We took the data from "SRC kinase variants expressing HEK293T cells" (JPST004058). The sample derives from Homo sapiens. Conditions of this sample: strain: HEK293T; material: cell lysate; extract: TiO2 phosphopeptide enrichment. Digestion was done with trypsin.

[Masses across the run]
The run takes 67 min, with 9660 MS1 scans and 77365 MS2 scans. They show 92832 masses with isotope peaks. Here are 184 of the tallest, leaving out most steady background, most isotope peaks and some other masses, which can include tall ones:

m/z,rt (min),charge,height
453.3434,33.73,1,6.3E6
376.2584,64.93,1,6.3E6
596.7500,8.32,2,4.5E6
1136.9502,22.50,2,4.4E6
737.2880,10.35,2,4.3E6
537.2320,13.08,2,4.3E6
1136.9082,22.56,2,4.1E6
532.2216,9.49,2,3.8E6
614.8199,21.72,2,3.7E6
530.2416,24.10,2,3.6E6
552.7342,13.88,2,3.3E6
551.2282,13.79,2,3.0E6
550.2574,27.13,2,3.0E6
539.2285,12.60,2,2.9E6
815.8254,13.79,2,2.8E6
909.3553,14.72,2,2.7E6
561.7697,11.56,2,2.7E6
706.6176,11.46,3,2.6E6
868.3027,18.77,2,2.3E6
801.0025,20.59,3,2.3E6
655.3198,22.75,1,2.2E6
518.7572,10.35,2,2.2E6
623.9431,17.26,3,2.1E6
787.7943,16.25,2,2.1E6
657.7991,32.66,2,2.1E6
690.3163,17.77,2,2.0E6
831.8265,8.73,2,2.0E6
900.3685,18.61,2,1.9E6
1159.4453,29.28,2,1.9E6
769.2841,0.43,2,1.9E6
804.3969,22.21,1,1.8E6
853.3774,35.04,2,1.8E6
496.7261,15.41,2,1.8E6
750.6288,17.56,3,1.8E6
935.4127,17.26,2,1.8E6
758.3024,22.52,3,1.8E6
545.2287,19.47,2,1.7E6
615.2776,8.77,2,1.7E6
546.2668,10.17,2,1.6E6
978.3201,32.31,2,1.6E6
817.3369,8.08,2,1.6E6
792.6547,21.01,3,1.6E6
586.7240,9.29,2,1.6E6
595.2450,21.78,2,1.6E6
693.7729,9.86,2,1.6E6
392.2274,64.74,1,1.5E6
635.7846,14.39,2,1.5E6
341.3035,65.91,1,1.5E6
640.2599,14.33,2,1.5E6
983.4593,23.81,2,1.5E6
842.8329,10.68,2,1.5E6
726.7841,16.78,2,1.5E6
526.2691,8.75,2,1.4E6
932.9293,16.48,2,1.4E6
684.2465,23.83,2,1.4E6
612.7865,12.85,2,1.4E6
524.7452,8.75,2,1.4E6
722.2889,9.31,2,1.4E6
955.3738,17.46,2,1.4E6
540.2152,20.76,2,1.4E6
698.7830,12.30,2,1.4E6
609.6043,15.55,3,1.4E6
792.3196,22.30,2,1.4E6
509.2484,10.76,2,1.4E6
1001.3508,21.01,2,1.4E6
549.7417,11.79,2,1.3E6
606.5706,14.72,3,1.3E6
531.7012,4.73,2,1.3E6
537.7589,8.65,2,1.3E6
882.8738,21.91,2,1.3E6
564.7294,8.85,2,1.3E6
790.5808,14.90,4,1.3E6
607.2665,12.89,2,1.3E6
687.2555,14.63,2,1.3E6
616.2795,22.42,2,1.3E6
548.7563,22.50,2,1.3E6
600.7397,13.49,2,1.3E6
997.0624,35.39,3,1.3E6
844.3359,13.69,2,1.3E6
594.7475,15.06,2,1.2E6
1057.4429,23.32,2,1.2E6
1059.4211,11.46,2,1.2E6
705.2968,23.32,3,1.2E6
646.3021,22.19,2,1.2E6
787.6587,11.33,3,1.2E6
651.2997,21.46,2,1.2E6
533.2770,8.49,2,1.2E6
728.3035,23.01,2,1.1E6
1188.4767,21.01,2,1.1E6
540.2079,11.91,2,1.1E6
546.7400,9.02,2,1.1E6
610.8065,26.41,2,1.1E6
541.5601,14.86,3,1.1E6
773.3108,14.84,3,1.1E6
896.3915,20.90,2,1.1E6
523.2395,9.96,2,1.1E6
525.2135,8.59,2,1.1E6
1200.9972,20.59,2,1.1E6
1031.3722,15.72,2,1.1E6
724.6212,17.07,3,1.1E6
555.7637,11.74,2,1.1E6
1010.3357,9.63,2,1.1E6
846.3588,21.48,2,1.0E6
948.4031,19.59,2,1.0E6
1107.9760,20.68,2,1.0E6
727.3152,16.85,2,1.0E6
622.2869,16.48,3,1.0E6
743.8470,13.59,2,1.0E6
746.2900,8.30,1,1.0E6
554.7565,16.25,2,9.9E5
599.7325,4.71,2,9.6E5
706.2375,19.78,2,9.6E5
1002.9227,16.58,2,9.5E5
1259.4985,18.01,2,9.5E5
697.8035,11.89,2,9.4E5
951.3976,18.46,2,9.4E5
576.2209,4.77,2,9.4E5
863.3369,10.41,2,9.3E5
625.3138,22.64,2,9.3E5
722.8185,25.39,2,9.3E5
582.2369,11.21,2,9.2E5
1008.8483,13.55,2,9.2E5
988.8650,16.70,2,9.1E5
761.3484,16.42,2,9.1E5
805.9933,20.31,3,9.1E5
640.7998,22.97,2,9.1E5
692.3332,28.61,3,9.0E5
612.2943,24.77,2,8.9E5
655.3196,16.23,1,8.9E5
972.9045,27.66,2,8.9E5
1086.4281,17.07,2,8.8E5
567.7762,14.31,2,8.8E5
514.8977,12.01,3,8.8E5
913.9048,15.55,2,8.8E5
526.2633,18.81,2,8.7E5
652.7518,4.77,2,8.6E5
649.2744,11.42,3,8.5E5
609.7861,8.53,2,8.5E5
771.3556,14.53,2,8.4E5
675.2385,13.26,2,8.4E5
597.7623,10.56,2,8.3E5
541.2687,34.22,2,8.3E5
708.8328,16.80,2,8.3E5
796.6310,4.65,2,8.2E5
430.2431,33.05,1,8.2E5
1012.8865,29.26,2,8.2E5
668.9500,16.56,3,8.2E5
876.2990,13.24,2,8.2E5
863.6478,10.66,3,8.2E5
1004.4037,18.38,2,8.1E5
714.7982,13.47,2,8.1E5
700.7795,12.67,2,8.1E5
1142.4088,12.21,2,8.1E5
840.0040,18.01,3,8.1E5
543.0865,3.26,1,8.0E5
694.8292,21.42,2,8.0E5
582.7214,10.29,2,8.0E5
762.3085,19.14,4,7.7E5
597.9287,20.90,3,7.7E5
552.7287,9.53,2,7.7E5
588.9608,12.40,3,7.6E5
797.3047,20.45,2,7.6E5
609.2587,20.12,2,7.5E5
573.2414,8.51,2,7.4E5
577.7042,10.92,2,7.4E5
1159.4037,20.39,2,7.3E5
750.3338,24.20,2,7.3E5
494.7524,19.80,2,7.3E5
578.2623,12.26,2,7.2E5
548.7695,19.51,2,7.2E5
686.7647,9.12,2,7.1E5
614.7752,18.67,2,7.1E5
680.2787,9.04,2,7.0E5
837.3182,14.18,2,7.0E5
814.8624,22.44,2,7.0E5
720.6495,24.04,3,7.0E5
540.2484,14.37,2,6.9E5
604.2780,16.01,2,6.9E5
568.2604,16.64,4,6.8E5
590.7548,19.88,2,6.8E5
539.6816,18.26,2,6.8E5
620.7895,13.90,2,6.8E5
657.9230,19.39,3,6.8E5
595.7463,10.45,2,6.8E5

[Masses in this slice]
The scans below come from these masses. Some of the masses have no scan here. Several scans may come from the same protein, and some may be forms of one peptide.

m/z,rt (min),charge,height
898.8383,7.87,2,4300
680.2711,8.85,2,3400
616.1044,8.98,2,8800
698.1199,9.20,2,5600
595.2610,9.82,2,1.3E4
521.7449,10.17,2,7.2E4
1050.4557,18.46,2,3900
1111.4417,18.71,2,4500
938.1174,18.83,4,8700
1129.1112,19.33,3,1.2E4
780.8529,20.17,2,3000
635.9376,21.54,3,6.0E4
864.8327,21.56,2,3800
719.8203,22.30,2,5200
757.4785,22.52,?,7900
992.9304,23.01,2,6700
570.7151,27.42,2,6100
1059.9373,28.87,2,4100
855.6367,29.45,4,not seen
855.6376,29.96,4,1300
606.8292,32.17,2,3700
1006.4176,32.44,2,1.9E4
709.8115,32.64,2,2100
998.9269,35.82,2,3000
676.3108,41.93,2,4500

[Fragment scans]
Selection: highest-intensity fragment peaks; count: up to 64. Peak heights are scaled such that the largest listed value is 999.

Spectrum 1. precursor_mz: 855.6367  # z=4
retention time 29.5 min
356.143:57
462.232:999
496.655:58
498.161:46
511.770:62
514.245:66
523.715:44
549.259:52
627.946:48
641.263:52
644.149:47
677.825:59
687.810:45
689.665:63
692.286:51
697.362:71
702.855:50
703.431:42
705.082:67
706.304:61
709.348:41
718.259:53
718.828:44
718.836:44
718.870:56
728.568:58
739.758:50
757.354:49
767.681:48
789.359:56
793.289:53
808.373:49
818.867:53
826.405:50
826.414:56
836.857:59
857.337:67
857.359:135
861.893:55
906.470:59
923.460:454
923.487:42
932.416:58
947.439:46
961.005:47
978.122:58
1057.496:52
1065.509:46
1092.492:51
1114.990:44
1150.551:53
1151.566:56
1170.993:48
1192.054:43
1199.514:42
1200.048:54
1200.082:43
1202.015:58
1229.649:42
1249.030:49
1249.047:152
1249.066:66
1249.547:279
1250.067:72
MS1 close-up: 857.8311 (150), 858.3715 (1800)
Interpretation: GTEPS(ph)PGGTPQPSRPVS(ph)PAGPPEGVPEEAQPPR, less likely; GTEPS(ph)PGGT(ph)PQPSRPVSPAGPPEGVPEEAQPPR, less likely; GTEPS(ph)PGGTPQPS(ph)RPVSPAGPPEGVPEEAQPPR, less likely; GTEPSPGGT(ph)PQPSRPVS(ph)PAGPPEGVPEEAQPPR, less likely
Protein: B-cell CLL/lymphoma 7 protein family member C (BCL7C, Q8WUZ0), if the peptide is right
Peak annotations for the leading candidate: y(8)^2+ 462.232, y(8) 923.460, b(25)^2+ isotope 1249.547, b(25)^2+ 1249.047, y(6) 697.362, y(9)^2+ 511.770, b(14)-H2O^2+ 706.304, internal PEE 356.143, b(25)-H3PO4^2+ 1200.048, b(22)-H3PO4^2+ 1057.496, y(7) 826.405, y(15)-NH3^2+ 757.354, b(23)^2+ 1170.993, y(18)^2+ 947.439, y(20)-NH3^2+ 1065.509, b(24)^2+ 1199.514, y(24)-H3PO4^2+ 1229.649

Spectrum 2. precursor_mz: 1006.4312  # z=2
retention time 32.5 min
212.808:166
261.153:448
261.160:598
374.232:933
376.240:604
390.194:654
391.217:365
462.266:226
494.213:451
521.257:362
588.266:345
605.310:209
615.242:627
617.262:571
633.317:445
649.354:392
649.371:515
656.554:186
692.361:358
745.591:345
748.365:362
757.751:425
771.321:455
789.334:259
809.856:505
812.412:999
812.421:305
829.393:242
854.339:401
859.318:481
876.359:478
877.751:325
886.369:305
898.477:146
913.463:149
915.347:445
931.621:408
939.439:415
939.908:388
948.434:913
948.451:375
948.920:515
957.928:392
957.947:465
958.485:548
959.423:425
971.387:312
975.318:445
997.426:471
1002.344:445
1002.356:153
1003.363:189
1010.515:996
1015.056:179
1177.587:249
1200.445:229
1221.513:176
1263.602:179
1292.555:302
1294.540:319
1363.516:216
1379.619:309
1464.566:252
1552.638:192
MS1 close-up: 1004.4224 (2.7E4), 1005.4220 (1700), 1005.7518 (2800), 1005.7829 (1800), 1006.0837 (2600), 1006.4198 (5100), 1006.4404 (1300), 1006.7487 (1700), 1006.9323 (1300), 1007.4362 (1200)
Interpretation: FLEENSS(ph)DPTYTSSLGGK, more likely than not; FLEENS(ph)SDPTYTSSLGGK, less likely
Protein: Ephrin type-B receptor 4 (EPHB4, P54760)
Peak annotations for the leading candidate: y(8) 812.412, y(10) 1010.515, b(2) 261.160, y(16)^2+ 876.359, p-H2O^2+ 997.426, y(3) 261.153, b(8) 1002.344, y(7) 649.354, y(12) 1292.555, b(7)-H3PO4 789.334, b(12) 1464.566, b(10) 1200.445, b(11) 1363.516, y(9) 913.463

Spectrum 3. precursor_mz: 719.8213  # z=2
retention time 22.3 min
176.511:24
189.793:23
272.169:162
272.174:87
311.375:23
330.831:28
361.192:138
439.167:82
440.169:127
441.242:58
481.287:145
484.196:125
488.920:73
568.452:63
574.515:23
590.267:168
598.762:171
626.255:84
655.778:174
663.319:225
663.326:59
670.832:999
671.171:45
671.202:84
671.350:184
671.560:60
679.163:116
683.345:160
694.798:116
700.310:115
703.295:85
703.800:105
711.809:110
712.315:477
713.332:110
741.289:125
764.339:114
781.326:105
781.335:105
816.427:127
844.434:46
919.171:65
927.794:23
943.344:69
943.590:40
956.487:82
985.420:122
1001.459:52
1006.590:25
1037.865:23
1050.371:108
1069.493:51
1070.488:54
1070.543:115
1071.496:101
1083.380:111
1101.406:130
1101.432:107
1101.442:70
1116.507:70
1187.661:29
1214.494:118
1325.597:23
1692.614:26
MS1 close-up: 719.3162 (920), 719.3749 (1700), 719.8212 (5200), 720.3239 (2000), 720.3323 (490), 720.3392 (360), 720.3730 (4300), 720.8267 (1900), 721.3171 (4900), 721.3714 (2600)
Interpretation: RGESLDNLDS(ph)PR, highly likely
Protein: LIM domain only protein 7 (LMO7, Q8WWI1)
Peak annotations: p-H3PO4^2+ 670.832, y(2) 272.169, y(6)-H3PO4 683.345, y(7)-NH3^2+ 440.169, y(6) 781.326, y(3) 439.167, b(10)-H3PO4 isotope 1070.488, b(10)-H3PO4 1069.493

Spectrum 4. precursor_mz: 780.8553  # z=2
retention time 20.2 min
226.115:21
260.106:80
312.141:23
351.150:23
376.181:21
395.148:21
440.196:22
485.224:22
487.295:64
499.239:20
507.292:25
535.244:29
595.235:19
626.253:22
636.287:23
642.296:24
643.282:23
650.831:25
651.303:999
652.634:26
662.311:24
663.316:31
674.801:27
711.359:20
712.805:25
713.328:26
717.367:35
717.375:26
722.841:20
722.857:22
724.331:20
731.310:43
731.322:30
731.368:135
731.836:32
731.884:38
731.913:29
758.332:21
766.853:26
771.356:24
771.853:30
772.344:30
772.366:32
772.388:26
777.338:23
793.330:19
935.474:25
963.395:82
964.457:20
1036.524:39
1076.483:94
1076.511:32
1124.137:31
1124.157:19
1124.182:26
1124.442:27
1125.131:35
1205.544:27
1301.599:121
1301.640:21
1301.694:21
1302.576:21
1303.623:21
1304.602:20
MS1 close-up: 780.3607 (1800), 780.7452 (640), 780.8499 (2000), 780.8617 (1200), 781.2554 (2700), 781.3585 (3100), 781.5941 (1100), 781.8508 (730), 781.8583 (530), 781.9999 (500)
Interpretation: VC(cam)PQIDADNATDNK, almost certain
Protein: Kinesin-like protein KIF21A (KIF21A, Q7Z4S6)
Peak annotations: y(12)^2+ 651.303, y(12) 1301.599, y(10) 1076.483, y(9) 963.395, b(2) 260.106, y(13)^2+ 731.322, p-H2O^2+ 771.853, p-NH3^2+ 772.344, b(6) 713.328, y(6) 662.311, y(12)-H2O^2+ 642.296, y(7) 777.338, y(3) 376.181

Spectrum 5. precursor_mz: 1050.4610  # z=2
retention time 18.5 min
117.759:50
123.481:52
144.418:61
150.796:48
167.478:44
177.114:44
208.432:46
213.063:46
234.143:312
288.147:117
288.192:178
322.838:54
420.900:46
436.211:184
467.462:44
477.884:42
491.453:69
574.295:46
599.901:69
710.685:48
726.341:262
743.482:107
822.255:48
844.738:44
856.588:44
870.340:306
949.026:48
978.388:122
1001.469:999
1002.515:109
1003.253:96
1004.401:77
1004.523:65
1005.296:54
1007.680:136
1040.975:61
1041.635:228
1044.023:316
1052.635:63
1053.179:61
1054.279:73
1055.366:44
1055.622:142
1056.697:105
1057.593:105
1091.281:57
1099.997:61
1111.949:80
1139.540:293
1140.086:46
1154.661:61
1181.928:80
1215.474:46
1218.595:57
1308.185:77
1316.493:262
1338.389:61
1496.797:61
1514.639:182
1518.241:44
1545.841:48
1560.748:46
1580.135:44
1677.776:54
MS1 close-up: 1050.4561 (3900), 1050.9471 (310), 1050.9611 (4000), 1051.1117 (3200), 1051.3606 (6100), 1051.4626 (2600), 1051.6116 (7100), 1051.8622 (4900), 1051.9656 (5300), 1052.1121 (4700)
Interpretation: MRPNSNT(ph)PVNETATASDSK, about even; MRPNS(ph)NTPVNETATASDSK, less likely
Protein: Zinc finger protein 609 (ZNF609, O15014), if the peptide is right
Peak annotations for the leading candidate: p-H3PO4^2+ 1001.469, y(2) 234.143, y(4) 436.211, y(14) 1514.639, b(8) 978.388, b(2) 288.147

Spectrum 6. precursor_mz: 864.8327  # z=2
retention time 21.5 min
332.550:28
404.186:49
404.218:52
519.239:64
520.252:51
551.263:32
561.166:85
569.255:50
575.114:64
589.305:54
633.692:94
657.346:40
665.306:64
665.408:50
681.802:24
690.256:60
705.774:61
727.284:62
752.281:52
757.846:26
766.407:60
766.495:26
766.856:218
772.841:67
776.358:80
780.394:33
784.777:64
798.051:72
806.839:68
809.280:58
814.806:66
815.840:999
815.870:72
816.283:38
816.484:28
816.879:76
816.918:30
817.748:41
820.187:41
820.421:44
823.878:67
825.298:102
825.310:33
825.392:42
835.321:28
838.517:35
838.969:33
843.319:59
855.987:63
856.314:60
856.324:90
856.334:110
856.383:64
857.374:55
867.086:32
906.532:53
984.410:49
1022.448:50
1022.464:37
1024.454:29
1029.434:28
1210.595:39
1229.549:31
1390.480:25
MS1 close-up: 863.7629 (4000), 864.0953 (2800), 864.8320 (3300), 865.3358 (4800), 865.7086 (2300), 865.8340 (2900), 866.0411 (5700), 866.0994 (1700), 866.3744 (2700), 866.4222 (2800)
Interpretation: GFDRLS(ph)TEGS(ph)DQEK, less likely; GFDRLST(ph)EGS(ph)DQEK, less likely; GFDRLS(ph)T(ph)EGSDQEK, less likely
Protein: Peptidyl-glycine alpha-amidating monooxygenase (PAM, P19021), if the peptide is right
Peak annotations for the leading candidate: p-H3PO4^2+ 815.840, y(4) 519.239, p-NH3^2+ 856.314, b(5) 589.305, y(3) 404.218

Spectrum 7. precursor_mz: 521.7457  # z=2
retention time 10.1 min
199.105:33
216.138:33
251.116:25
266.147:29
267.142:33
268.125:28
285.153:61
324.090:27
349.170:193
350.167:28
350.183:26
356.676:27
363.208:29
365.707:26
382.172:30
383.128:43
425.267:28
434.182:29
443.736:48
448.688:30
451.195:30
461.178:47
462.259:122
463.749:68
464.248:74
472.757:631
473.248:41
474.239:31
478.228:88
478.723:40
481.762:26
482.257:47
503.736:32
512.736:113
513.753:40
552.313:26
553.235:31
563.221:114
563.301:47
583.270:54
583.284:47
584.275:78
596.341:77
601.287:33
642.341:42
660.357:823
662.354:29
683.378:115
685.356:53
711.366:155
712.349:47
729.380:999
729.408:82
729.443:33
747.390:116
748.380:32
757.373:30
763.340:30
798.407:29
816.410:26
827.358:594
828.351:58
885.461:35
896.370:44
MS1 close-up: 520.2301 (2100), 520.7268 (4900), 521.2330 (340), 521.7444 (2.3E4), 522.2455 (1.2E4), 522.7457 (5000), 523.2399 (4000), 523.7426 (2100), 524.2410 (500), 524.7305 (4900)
Interpretation: SKS(ph)PTISDK, almost certain
Protein: Zinc finger protein 609 (ZNF609, O15014)
Peak annotations: y(7)-H3PO4 729.380, y(6) 660.357, p-H3PO4^2+ 472.757, y(7) 827.358, y(3) 349.170, y(4) 462.259, b(7)-H3PO4 683.378, b(5)-H2O 563.221, p-H2O^2+ 512.736, y(8)^2+ 478.228, b(6)-H3PO4 596.341, b(3)-H3PO4 285.153, y(5) 563.301, b(8) 896.370, b(3) 383.128, y(6)-H2O 642.341, b(2)-NH3 199.105, b(2) 216.138, b(7)-H2O 763.340, b(7)-H2O^2+ 382.172, b(8)^2+ 448.688, b(8)-H3PO4 798.407

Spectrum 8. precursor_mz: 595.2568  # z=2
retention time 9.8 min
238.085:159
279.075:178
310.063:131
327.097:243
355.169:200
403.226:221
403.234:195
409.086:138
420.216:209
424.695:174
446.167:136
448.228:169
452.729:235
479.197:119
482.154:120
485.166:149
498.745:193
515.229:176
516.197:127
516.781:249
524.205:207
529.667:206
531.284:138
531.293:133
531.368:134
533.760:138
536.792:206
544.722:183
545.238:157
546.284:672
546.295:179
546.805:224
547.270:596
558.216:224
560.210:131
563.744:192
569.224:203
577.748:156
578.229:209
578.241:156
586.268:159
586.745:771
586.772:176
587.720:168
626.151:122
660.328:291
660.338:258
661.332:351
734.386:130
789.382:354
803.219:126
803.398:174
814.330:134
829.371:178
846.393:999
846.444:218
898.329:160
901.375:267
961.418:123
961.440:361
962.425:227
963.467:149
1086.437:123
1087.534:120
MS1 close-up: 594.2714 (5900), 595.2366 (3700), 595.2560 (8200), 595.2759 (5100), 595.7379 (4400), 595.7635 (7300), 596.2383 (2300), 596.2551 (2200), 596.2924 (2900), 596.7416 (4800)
Interpretation: NNDGEEQEVR, almost certain
Protein: Golgi integral membrane protein 4 (GOLIM4, O00461)
Peak annotations: y(7) 846.393, p-NH3^2+ 586.745, y(6) 789.382, y(5) 660.328, b(3)-NH3 327.097, y(3) 403.226, y(7)-NH3 829.371, b(8)-H2O 898.329, y(4) 531.293, y(8) 961.418

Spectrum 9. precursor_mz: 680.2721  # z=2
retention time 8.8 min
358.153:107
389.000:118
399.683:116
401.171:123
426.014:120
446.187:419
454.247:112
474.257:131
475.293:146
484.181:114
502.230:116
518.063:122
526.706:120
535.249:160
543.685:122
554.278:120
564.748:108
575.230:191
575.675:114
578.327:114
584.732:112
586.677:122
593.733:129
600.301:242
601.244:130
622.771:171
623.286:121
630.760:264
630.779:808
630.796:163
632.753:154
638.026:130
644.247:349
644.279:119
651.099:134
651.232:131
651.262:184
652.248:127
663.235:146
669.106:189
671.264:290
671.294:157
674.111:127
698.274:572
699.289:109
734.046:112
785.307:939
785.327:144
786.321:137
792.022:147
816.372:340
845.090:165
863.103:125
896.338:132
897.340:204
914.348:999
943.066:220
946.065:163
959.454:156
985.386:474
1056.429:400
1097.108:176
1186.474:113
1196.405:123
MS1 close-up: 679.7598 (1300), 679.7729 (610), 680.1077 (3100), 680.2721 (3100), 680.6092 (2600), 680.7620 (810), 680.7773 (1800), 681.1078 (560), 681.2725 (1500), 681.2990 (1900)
Interpretation: SSEAAESGS(ph)PETK, highly likely
Protein: Small ribosomal subunit protein mS22 (MRPS22, P82650)
Peak annotations: y(8) 914.348, y(7) 785.307, y(6) 698.274, y(9) 985.386, b(5) 446.187, y(10) 1056.429, b(7)-H2O 644.247, y(8)-H3PO4 816.372, p-H2O^2+ 671.264, y(6)-H3PO4 600.301, b(6) 575.230, y(8)-H2O 896.338, y(4) 474.257

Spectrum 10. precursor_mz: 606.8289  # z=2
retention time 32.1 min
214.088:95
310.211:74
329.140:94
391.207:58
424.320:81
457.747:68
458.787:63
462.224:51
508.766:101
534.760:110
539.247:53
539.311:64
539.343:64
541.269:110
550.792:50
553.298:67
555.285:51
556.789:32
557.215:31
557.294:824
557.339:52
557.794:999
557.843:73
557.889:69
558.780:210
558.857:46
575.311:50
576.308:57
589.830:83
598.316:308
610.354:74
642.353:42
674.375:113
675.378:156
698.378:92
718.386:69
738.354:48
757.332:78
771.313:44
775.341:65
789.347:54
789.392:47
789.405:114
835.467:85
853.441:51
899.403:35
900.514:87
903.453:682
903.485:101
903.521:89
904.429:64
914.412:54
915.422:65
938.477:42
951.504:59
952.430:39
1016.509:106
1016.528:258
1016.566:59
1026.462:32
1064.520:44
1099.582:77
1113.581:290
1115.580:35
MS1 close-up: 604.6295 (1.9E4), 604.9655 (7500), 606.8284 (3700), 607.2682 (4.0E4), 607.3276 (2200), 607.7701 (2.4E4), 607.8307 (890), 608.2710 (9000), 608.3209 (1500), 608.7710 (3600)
Interpretation: VPINDVLAEDK, almost certain
Protein: Small ribosomal subunit protein mS22 (MRPS22, P82650)
Peak annotations: y(10)^2+ isotope 557.794, y(10)^2+ 557.294, y(8) 903.453, p-NH3^2+ 598.316, y(10) 1113.581, y(9) 1016.528, y(7) 789.405, y(6) 674.375, y(9)^2+ 508.766, b(3) 310.211, b(9) 951.504, y(4) 462.224, y(5) 575.311

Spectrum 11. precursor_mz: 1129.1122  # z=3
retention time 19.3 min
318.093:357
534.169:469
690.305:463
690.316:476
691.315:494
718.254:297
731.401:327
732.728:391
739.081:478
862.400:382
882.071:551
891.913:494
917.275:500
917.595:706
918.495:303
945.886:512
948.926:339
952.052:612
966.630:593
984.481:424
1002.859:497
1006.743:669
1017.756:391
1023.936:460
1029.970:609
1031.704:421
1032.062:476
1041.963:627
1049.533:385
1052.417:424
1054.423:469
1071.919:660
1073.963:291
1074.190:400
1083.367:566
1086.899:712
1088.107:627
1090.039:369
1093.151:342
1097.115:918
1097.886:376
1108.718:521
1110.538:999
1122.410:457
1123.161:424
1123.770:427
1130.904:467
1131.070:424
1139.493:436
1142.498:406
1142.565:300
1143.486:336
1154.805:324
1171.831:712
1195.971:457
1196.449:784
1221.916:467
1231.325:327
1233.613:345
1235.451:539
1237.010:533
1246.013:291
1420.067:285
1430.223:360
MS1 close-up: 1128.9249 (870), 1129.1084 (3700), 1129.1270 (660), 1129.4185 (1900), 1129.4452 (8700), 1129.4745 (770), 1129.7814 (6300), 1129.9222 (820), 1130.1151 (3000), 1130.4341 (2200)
Interpretation: SDDESPSTSSGSS(ph)DADQRDPAAPEPEEQEER, less likely; SDDESPSTSS(ph)GSSDADQRDPAAPEPEEQEER, less likely; SDDESPSTS(ph)SGSSDADQRDPAAPEPEEQEER, less likely; SDDESPSTSSGS(ph)SDADQRDPAAPEPEEQEER, less likely
Protein: Ubiquitin-conjugating enzyme E2 E3 (UBE2E3, Q969T4), if the peptide is right
Peak annotations for the leading candidate: b(21)^2+ 1086.899, b(24)^2+ 1235.451, b(19)^2+ 1002.859, y(12)^2+ 691.315, b(5) 534.169, y(5) 690.305, b(22)^2+ 1122.410, y(9) 1142.498, b(3) 318.093, b(7) 718.254

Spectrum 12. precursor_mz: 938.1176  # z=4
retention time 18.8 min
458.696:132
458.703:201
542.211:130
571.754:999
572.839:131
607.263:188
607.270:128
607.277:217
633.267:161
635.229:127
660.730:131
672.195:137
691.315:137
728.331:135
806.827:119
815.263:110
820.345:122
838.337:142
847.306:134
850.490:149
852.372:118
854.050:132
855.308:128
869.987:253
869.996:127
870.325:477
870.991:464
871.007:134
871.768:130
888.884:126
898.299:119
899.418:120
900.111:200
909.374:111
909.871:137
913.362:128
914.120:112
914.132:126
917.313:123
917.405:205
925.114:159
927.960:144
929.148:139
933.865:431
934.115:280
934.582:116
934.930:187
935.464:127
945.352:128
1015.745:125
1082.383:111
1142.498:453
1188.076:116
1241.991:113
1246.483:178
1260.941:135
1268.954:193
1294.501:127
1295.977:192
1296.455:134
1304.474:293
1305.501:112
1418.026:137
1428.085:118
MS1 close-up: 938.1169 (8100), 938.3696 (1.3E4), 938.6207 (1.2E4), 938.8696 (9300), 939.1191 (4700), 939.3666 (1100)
Interpretation: QRSDDES(ph)PSTSSGSS(ph)DADQRDPAAPEPEEQEER, less likely; QRSDDES(ph)PSTSS(ph)GSSDADQRDPAAPEPEEQEER, less likely; QRSDDES(ph)PSTSSGS(ph)SDADQRDPAAPEPEEQEER, less likely; QRSDDES(ph)PSTS(ph)SGSSDADQRDPAAPEPEEQEER, less likely
Protein: Ubiquitin-conjugating enzyme E2 E3 (UBE2E3, Q969T4), if the peptide is right
Peak annotations for the leading candidate: y(9)^2+ 571.754, b(24)^3+ isotope 870.325, y(9) 1142.498, p-NH3^4+ 933.865, b(24)^2+ 1304.474, p-NH3^4+ isotope 934.115, b(24)^3+ 869.987, y(7)^2+ 458.703, b(23)^2+ 1268.954, y(12)^2+ 691.315, y(10)^2+ 607.270, b(26)^3+ 945.352, b(7) 898.299, b(9) 1082.383

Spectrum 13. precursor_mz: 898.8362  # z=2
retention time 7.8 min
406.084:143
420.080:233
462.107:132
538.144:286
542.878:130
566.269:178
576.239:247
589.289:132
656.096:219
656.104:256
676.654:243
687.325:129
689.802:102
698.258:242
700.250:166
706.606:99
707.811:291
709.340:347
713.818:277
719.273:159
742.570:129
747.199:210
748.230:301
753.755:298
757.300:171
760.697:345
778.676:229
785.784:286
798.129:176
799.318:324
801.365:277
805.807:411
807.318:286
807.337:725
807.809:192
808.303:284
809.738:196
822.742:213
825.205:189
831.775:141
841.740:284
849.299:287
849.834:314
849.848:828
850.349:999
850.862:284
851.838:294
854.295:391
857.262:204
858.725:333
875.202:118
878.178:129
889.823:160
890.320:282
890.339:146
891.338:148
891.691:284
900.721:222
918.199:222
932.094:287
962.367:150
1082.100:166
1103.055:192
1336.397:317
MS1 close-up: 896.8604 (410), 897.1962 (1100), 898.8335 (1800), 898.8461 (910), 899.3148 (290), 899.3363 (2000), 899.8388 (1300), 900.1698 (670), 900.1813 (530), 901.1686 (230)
Interpretation: SVAGKEDNT(ph)DT(ph)DQEK, about even; S(ph)VAGKEDNTDT(ph)DQEK, less likely
Protein: Kinesin-like protein KIF21A (KIF21A, Q7Z4S6), if the peptide is right
Peak annotations for the leading candidate: p-H3PO4^2+ isotope 850.349, p-H3PO4^2+ 849.848, y(10)-H2O 1336.397, p-NH3^2+ 890.320, b(8) 801.365, y(5) 700.250, p-H2O^2+ 889.823, b(7) 687.325

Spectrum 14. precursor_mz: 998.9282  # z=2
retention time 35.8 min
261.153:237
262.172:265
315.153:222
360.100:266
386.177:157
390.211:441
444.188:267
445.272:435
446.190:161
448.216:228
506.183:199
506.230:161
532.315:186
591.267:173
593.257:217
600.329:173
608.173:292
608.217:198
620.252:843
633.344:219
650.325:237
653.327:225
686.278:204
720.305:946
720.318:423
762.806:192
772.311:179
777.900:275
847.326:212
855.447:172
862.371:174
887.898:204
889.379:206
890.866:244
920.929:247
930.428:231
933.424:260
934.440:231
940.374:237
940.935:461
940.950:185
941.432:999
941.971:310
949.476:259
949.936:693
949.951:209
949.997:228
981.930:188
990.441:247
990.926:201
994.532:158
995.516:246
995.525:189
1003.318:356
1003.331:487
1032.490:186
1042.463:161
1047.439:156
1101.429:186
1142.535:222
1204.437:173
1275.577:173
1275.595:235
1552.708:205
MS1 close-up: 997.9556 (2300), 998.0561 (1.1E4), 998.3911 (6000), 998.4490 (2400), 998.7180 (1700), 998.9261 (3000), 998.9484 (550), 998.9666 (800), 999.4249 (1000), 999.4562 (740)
Interpretation: FLEDDTS(ph)DPTYTSALGGK, about even; FLEDDTSDPTY(ph)TSALGGK, less likely; FLEDDT(ph)SDPTYTSALGGK, less likely
Protein: Ephrin type-B receptor 2 (EPHB2, P29323)
Peak annotations for the leading candidate: b(5) 620.252, p-H3PO4^2+ 949.936, b(8) 1003.331, y(5) 445.272, y(3) 261.153, y(7) 633.344, y(6) 532.315, y(10) 994.532

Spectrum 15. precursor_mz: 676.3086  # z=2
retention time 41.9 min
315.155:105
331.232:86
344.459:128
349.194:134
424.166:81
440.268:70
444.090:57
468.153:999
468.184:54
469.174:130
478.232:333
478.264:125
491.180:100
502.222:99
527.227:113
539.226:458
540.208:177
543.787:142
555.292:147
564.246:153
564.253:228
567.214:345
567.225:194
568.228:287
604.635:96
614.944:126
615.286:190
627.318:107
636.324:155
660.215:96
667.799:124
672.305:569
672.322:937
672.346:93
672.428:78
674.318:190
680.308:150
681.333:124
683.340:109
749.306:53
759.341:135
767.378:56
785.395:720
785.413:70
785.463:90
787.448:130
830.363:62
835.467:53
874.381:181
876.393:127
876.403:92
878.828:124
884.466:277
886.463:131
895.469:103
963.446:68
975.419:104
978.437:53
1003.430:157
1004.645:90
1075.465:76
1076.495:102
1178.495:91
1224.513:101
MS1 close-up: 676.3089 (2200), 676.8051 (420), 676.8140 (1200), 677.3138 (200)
Interpretation: (pyro)-QLY(ph)VLGHEAMK, almost certain
Protein: Ubiquitin-like modifier-activating enzyme 1 (UBA1, P22314)
Peak annotations: b(3) 468.153, y(7) 785.395, y(6) 672.305, a(4) 539.226, y(4) 478.232, y(8) 884.466, y(9)^2+ 564.253, b(4) 567.225, y(5) 615.286, b(7) 874.381, b(8) 1003.430, b(5) 680.308, y(3) 349.194, p-NH3^2+ 667.799, p-H3PO4^2+ 627.318, b(8)^2+ 502.222, y(7)-H2O 767.378

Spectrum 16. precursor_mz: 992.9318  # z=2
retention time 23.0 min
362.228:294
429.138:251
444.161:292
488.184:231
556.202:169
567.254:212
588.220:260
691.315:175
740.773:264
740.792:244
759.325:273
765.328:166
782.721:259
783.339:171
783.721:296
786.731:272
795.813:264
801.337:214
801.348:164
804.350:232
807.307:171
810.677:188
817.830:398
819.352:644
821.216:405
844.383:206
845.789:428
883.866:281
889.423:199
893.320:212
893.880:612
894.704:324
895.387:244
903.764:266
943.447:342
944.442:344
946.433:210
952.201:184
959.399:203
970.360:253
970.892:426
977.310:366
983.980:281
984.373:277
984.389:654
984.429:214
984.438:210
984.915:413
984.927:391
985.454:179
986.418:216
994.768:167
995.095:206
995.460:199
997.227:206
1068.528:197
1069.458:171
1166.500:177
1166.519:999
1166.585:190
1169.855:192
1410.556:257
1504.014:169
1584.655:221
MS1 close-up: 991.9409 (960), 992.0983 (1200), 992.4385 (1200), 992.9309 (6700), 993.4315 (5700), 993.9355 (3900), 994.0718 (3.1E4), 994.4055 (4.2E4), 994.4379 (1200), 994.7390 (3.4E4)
Interpretation: TVNSGGSSEPSPTEVDVS(ph)R, about even; TVNSGGSSEPS(ph)PTEVDVSR, less likely; TVNSGGSSEPSPT(ph)EVDVSR, less likely
Protein: F-box only protein 38 (FBXO38, Q6PIJ6), if the peptide is right
Peak annotations for the leading candidate: b(9) 819.352, p-NH3^2+ isotope 984.927, y(17)-H2O^2+ 883.866, b(11)-NH3 986.418, b(9)-H2O 801.337, p-NH3^2+ 984.429, y(10)-H3PO4 1068.528, y(10) 1166.500, y(15)-H2O^2+ 783.339, y(9) 1069.458, y(4) 556.202

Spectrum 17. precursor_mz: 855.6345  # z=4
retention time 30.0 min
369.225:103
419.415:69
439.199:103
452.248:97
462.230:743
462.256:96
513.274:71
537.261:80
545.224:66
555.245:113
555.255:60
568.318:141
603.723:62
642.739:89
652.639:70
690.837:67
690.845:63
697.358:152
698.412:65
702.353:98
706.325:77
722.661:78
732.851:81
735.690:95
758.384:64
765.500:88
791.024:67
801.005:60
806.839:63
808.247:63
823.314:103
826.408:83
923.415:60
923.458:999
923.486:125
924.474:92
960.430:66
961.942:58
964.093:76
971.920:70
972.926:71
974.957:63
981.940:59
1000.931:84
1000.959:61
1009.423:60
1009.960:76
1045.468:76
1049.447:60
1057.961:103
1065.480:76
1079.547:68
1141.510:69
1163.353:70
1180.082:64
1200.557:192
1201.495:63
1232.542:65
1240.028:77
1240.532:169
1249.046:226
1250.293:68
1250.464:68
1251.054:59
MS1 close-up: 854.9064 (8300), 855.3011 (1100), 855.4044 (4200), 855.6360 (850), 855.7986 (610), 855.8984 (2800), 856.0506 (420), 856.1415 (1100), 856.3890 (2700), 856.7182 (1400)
Interpretation: GTEPS(ph)PGGTPQPSRPVS(ph)PAGPPEGVPEEAQPPR, about even; GTEPSPGGT(ph)PQPSRPVS(ph)PAGPPEGVPEEAQPPR, less likely; GTEPS(ph)PGGT(ph)PQPSRPVSPAGPPEGVPEEAQPPR, less likely; GTEPS(ph)PGGTPQPS(ph)RPVSPAGPPEGVPEEAQPPR, less likely
Protein: B-cell CLL/lymphoma 7 protein family member C (BCL7C, Q8WUZ0), if the peptide is right
Peak annotations for the leading candidate: y(8) 923.458, y(8)^2+ 462.230, b(25)^2+ 1249.046, b(25)-NH3^2+ 1240.532, y(6) 697.358, y(5) 568.318, internal PEEAQ 555.245, y(3) 369.225, b(21)^2+ 1057.961, b(20)-NH3^2+ 1000.931, y(7) 826.408, b(25)-H2O^2+ 1240.028, b(19)-H2O^2+ 971.920, y(10) 1079.547, b(20)-H3PO4^2+ 960.430, b(20)^2+ 1009.423, b(21)-NH3^2+ 1049.447

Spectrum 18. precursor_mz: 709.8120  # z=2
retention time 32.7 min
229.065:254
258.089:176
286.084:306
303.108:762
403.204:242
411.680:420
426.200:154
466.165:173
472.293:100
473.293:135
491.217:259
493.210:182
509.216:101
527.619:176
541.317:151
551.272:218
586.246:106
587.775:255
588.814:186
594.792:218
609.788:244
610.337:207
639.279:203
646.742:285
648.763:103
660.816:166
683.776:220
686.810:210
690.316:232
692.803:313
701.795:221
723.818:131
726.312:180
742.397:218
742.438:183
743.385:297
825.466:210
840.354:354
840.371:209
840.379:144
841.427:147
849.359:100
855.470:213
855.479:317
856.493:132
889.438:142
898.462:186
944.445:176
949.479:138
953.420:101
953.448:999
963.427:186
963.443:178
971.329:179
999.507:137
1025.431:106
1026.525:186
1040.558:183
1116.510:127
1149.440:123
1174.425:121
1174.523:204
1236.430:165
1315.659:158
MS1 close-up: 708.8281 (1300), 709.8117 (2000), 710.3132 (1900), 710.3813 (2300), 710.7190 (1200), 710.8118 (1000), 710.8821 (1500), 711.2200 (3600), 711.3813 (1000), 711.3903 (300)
Interpretation: NMGYLNSS(ph)PLSR, highly likely; NMGYLNSSPLS(ph)R, less likely
Protein: Cilia- and flagella-associated protein 97 (CFAP97, Q9P2B7)
Peak annotations for the leading candidate: y(8) 953.448, b(3) 303.108, y(7)-H2O^2+ 411.680, y(7) 840.354, b(3)-NH3 286.084, b(2)-NH3 229.065, y(7)-H3PO4 742.397, y(8)-H3PO4 855.470, y(5) 639.279, y(6) 726.312, b(4) 466.165, p-H3PO4^2+ 660.816, y(5)-H3PO4 541.317, y(9) 1116.510, y(4) 472.293, b(8)-H3PO4 849.359

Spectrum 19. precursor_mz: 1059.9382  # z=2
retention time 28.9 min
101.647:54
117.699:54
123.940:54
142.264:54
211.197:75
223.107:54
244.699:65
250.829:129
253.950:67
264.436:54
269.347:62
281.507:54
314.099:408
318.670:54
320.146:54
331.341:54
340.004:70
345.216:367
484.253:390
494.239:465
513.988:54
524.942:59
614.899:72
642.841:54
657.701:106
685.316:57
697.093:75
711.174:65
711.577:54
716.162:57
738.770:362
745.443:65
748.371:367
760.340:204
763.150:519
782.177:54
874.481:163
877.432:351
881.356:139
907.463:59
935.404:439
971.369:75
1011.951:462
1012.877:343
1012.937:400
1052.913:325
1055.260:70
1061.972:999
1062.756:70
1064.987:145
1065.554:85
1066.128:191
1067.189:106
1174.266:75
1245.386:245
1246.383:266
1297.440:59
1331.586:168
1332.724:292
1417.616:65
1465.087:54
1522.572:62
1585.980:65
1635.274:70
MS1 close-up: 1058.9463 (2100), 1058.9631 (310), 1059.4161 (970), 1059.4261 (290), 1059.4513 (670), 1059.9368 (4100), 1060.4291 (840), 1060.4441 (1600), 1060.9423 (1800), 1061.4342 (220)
Interpretation: S(ph)YSRQSSS(ph)SDTDLSLTPK, less likely; S(ph)YSRQSS(ph)SSDTDLSLTPK, less likely; S(ph)YSRQS(ph)SSSDTDLSLTPK, less likely; S(ph)YSRQSSSS(ph)DTDLSLTPK, less likely
Protein: C2 domain-containing protein 5 (C2CD5, Q86YS7), if the peptide is right
Peak annotations for the leading candidate: y(3) 345.216, b(10) isotope 1246.383, b(10) 1245.386, y(8) 874.481, y(13) 1417.616

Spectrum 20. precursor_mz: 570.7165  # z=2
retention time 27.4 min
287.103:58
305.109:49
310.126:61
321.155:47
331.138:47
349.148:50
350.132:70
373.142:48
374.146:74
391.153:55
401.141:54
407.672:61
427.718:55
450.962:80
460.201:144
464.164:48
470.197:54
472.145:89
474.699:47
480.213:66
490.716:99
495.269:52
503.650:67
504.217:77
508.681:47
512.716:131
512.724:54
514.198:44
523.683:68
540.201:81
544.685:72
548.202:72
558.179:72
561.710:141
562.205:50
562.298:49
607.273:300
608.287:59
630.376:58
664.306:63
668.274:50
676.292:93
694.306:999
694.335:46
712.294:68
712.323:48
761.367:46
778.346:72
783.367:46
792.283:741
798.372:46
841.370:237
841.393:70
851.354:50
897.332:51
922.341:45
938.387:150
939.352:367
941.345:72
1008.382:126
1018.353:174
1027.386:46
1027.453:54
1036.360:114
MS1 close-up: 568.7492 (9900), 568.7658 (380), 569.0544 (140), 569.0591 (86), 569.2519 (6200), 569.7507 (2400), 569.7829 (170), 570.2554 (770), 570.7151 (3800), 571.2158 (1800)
Interpretation: NSFSFS(ph)DEK, almost certain
Protein: Regulator of cell cycle RGCC (RGCC, Q9H4X1)
Peak annotations: y(6)-H3PO4 694.306, y(6) 792.283, y(7) 939.352, y(5)-H3PO4 607.273, y(7)-H3PO4 841.370, y(4)-H3PO4 460.201, p-H2O^2+ 561.710, y(8)-H2O 1008.382, y(4) 558.179, p-NH3^2+ 562.205, b(3) 349.148, a(3) 321.155, b(3)-H2O 331.138, y(7)-NH3 922.341

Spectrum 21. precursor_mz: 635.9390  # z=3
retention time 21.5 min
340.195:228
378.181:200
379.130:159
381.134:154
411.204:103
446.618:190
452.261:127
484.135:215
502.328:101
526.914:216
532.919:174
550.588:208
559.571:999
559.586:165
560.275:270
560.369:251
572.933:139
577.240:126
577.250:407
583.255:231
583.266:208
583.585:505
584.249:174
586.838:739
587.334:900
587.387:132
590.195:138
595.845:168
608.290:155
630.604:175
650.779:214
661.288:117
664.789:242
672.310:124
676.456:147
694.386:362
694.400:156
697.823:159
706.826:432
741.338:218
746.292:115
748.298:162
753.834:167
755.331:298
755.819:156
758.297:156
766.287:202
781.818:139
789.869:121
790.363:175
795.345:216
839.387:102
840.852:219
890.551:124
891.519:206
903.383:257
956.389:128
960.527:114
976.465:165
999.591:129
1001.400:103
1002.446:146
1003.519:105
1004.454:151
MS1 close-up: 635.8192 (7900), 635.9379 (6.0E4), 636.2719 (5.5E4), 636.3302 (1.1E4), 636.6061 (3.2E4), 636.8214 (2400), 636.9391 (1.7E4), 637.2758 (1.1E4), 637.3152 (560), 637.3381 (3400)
Interpretation: ASAPS(ph)PNAQVAC(cam)DHC(cam)LK, highly likely
Protein: E3 ubiquitin/ISG15 ligase TRIM25 (TRIM25, Q14258)
Peak annotations: y(14)^3+ 559.571, y(12)^2+ 706.826, y(7) 903.383, y(13)-H3PO4^2+ 741.338, y(12)-H2O^2+ 697.823, b(8)-H2O 758.297, y(8) 1002.446, y(13)-NH3^2+ 781.818, y(5) 672.310, y(14)-H3PO4^2+ 789.869

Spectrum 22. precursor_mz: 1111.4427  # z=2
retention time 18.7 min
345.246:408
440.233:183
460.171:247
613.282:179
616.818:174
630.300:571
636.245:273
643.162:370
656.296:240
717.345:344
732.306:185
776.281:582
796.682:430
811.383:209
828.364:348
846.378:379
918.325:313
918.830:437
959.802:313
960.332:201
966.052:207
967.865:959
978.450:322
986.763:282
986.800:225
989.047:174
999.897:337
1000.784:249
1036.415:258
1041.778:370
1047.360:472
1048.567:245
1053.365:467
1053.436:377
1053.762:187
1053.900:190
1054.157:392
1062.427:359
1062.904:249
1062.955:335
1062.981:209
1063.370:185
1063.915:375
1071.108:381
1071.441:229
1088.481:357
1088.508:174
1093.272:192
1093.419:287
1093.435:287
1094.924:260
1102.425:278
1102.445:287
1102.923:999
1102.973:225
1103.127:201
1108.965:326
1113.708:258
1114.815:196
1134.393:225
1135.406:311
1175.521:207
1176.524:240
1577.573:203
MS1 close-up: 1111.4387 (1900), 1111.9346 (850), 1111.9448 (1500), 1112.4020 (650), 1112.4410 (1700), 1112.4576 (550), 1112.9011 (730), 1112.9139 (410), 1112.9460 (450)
Interpretation: SSLVNESENQSSSSDS(ph)EAER, about even; SSLVNESENQSSSS(ph)DSEAER, less likely; SSLVNESENQSSS(ph)SDSEAER, less likely
Protein: Transcription factor 7-like 1 (TCF7L1, Q9HCS4)
Peak annotations for the leading candidate: p-NH3^2+ 1102.923, y(17)^2+ 967.865, b(6) 630.300, y(9) 1047.360, y(16)^2+ isotope 918.830, b(8) 846.378, b(10) 1088.481, b(8)-H2O 828.364, b(7) 717.345, y(16)^2+ 918.325, y(10) isotope 1135.406, p-H2O^2+ 1102.425, y(10)-H3PO4 1036.415, b(11) isotope 1176.524, b(10)-NH3 1071.441, y(10) 1134.393, b(11) 1175.521, y(8) 960.332, b(6)-NH3 613.282

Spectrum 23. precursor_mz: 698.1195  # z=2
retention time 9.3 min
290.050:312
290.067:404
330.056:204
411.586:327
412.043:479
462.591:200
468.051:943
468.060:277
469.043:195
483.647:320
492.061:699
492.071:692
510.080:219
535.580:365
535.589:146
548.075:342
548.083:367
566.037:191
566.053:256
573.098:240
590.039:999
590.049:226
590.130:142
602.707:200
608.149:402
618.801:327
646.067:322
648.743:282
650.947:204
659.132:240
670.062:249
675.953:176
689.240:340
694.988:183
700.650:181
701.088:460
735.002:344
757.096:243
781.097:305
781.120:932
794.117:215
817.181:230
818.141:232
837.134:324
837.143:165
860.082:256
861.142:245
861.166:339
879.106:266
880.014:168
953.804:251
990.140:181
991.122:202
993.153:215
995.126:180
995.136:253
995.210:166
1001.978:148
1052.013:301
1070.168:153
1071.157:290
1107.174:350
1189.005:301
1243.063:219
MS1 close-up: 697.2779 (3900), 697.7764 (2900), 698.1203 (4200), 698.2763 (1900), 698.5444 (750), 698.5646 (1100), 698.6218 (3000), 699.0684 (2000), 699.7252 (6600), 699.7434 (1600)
Interpretation: no confident match

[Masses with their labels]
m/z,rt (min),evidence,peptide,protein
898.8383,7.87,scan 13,SVAGKEDNT(ph)DT(ph)DQEK (only a guess),"KIF21A, if the peptide is right"
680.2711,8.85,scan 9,SSEAAESGS(ph)PETK,MRPS22
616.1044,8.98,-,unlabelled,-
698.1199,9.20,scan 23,unlabelled,-
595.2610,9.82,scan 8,NNDGEEQEVR,GOLIM4
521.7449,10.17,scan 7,SKS(ph)PTISDK,ZNF609
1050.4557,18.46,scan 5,MRPNSNT(ph)PVNETATASDSK (uncertain),"ZNF609, if the peptide is right"
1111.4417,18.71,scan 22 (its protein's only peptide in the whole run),SSLVNESENQSSSSDS(ph)EAER (site uncertain),TCF7L1 (rests on one peptide)
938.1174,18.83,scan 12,QRSDDES(ph)PSTSSGSS(ph)DADQRDPAAPEPEEQEER (only a guess),"UBE2E3, if the peptide is right"
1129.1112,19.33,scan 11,SDDESPSTSSGSS(ph)DADQRDPAAPEPEEQEER (only a guess),"UBE2E3, if the peptide is right"
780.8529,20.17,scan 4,VC(cam)PQIDADNATDNK,KIF21A
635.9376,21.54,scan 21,ASAPS(ph)PNAQVAC(cam)DHC(cam)LK,TRIM25
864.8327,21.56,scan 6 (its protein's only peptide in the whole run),GFDRLS(ph)TEGS(ph)DQEK (only a guess),"PAM, if the peptide is right (rests on one peptide)"
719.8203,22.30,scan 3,RGESLDNLDS(ph)PR,LMO7
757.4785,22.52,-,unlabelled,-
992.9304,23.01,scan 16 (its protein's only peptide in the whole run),TVNSGGSSEPSPTEVDVS(ph)R (only a guess),"FBXO38, if the peptide is right (rests on one peptide)"
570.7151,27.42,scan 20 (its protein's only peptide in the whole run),NSFSFS(ph)DEK,RGCC (rests on one peptide)
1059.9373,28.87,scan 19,S(ph)YSRQSSS(ph)SDTDLSLTPK (only a guess),"C2CD5, if the peptide is right"
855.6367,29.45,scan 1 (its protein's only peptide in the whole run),GTEPS(ph)PGGTPQPSRPVS(ph)PAGPPEGVPEEAQPPR (only a guess),"BCL7C, if the peptide is right (rests on one peptide)"
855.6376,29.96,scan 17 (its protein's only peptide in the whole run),GTEPS(ph)PGGTPQPSRPVS(ph)PAGPPEGVPEEAQPPR (only a guess),"BCL7C, if the peptide is right (rests on one peptide)"
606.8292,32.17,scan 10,VPINDVLAEDK,MRPS22
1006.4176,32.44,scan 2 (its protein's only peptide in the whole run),FLEENSS(ph)DPTYTSSLGGK (site uncertain),EPHB4 (rests on one peptide)
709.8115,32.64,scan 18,NMGYLNSS(ph)PLSR (site uncertain),CFAP97
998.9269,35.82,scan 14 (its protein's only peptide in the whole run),FLEDDTS(ph)DPTYTSALGGK (site uncertain),EPHB2 (rests on one peptide)
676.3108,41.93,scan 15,(pyro)-QLY(ph)VLGHEAMK,UBA1

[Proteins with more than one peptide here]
- Scans 9 and 10: 2 peptides of Small ribosomal subunit protein mS22 (MRPS22, P82650). These scans cover residues 54-66 and 136-146 of its 360 residues.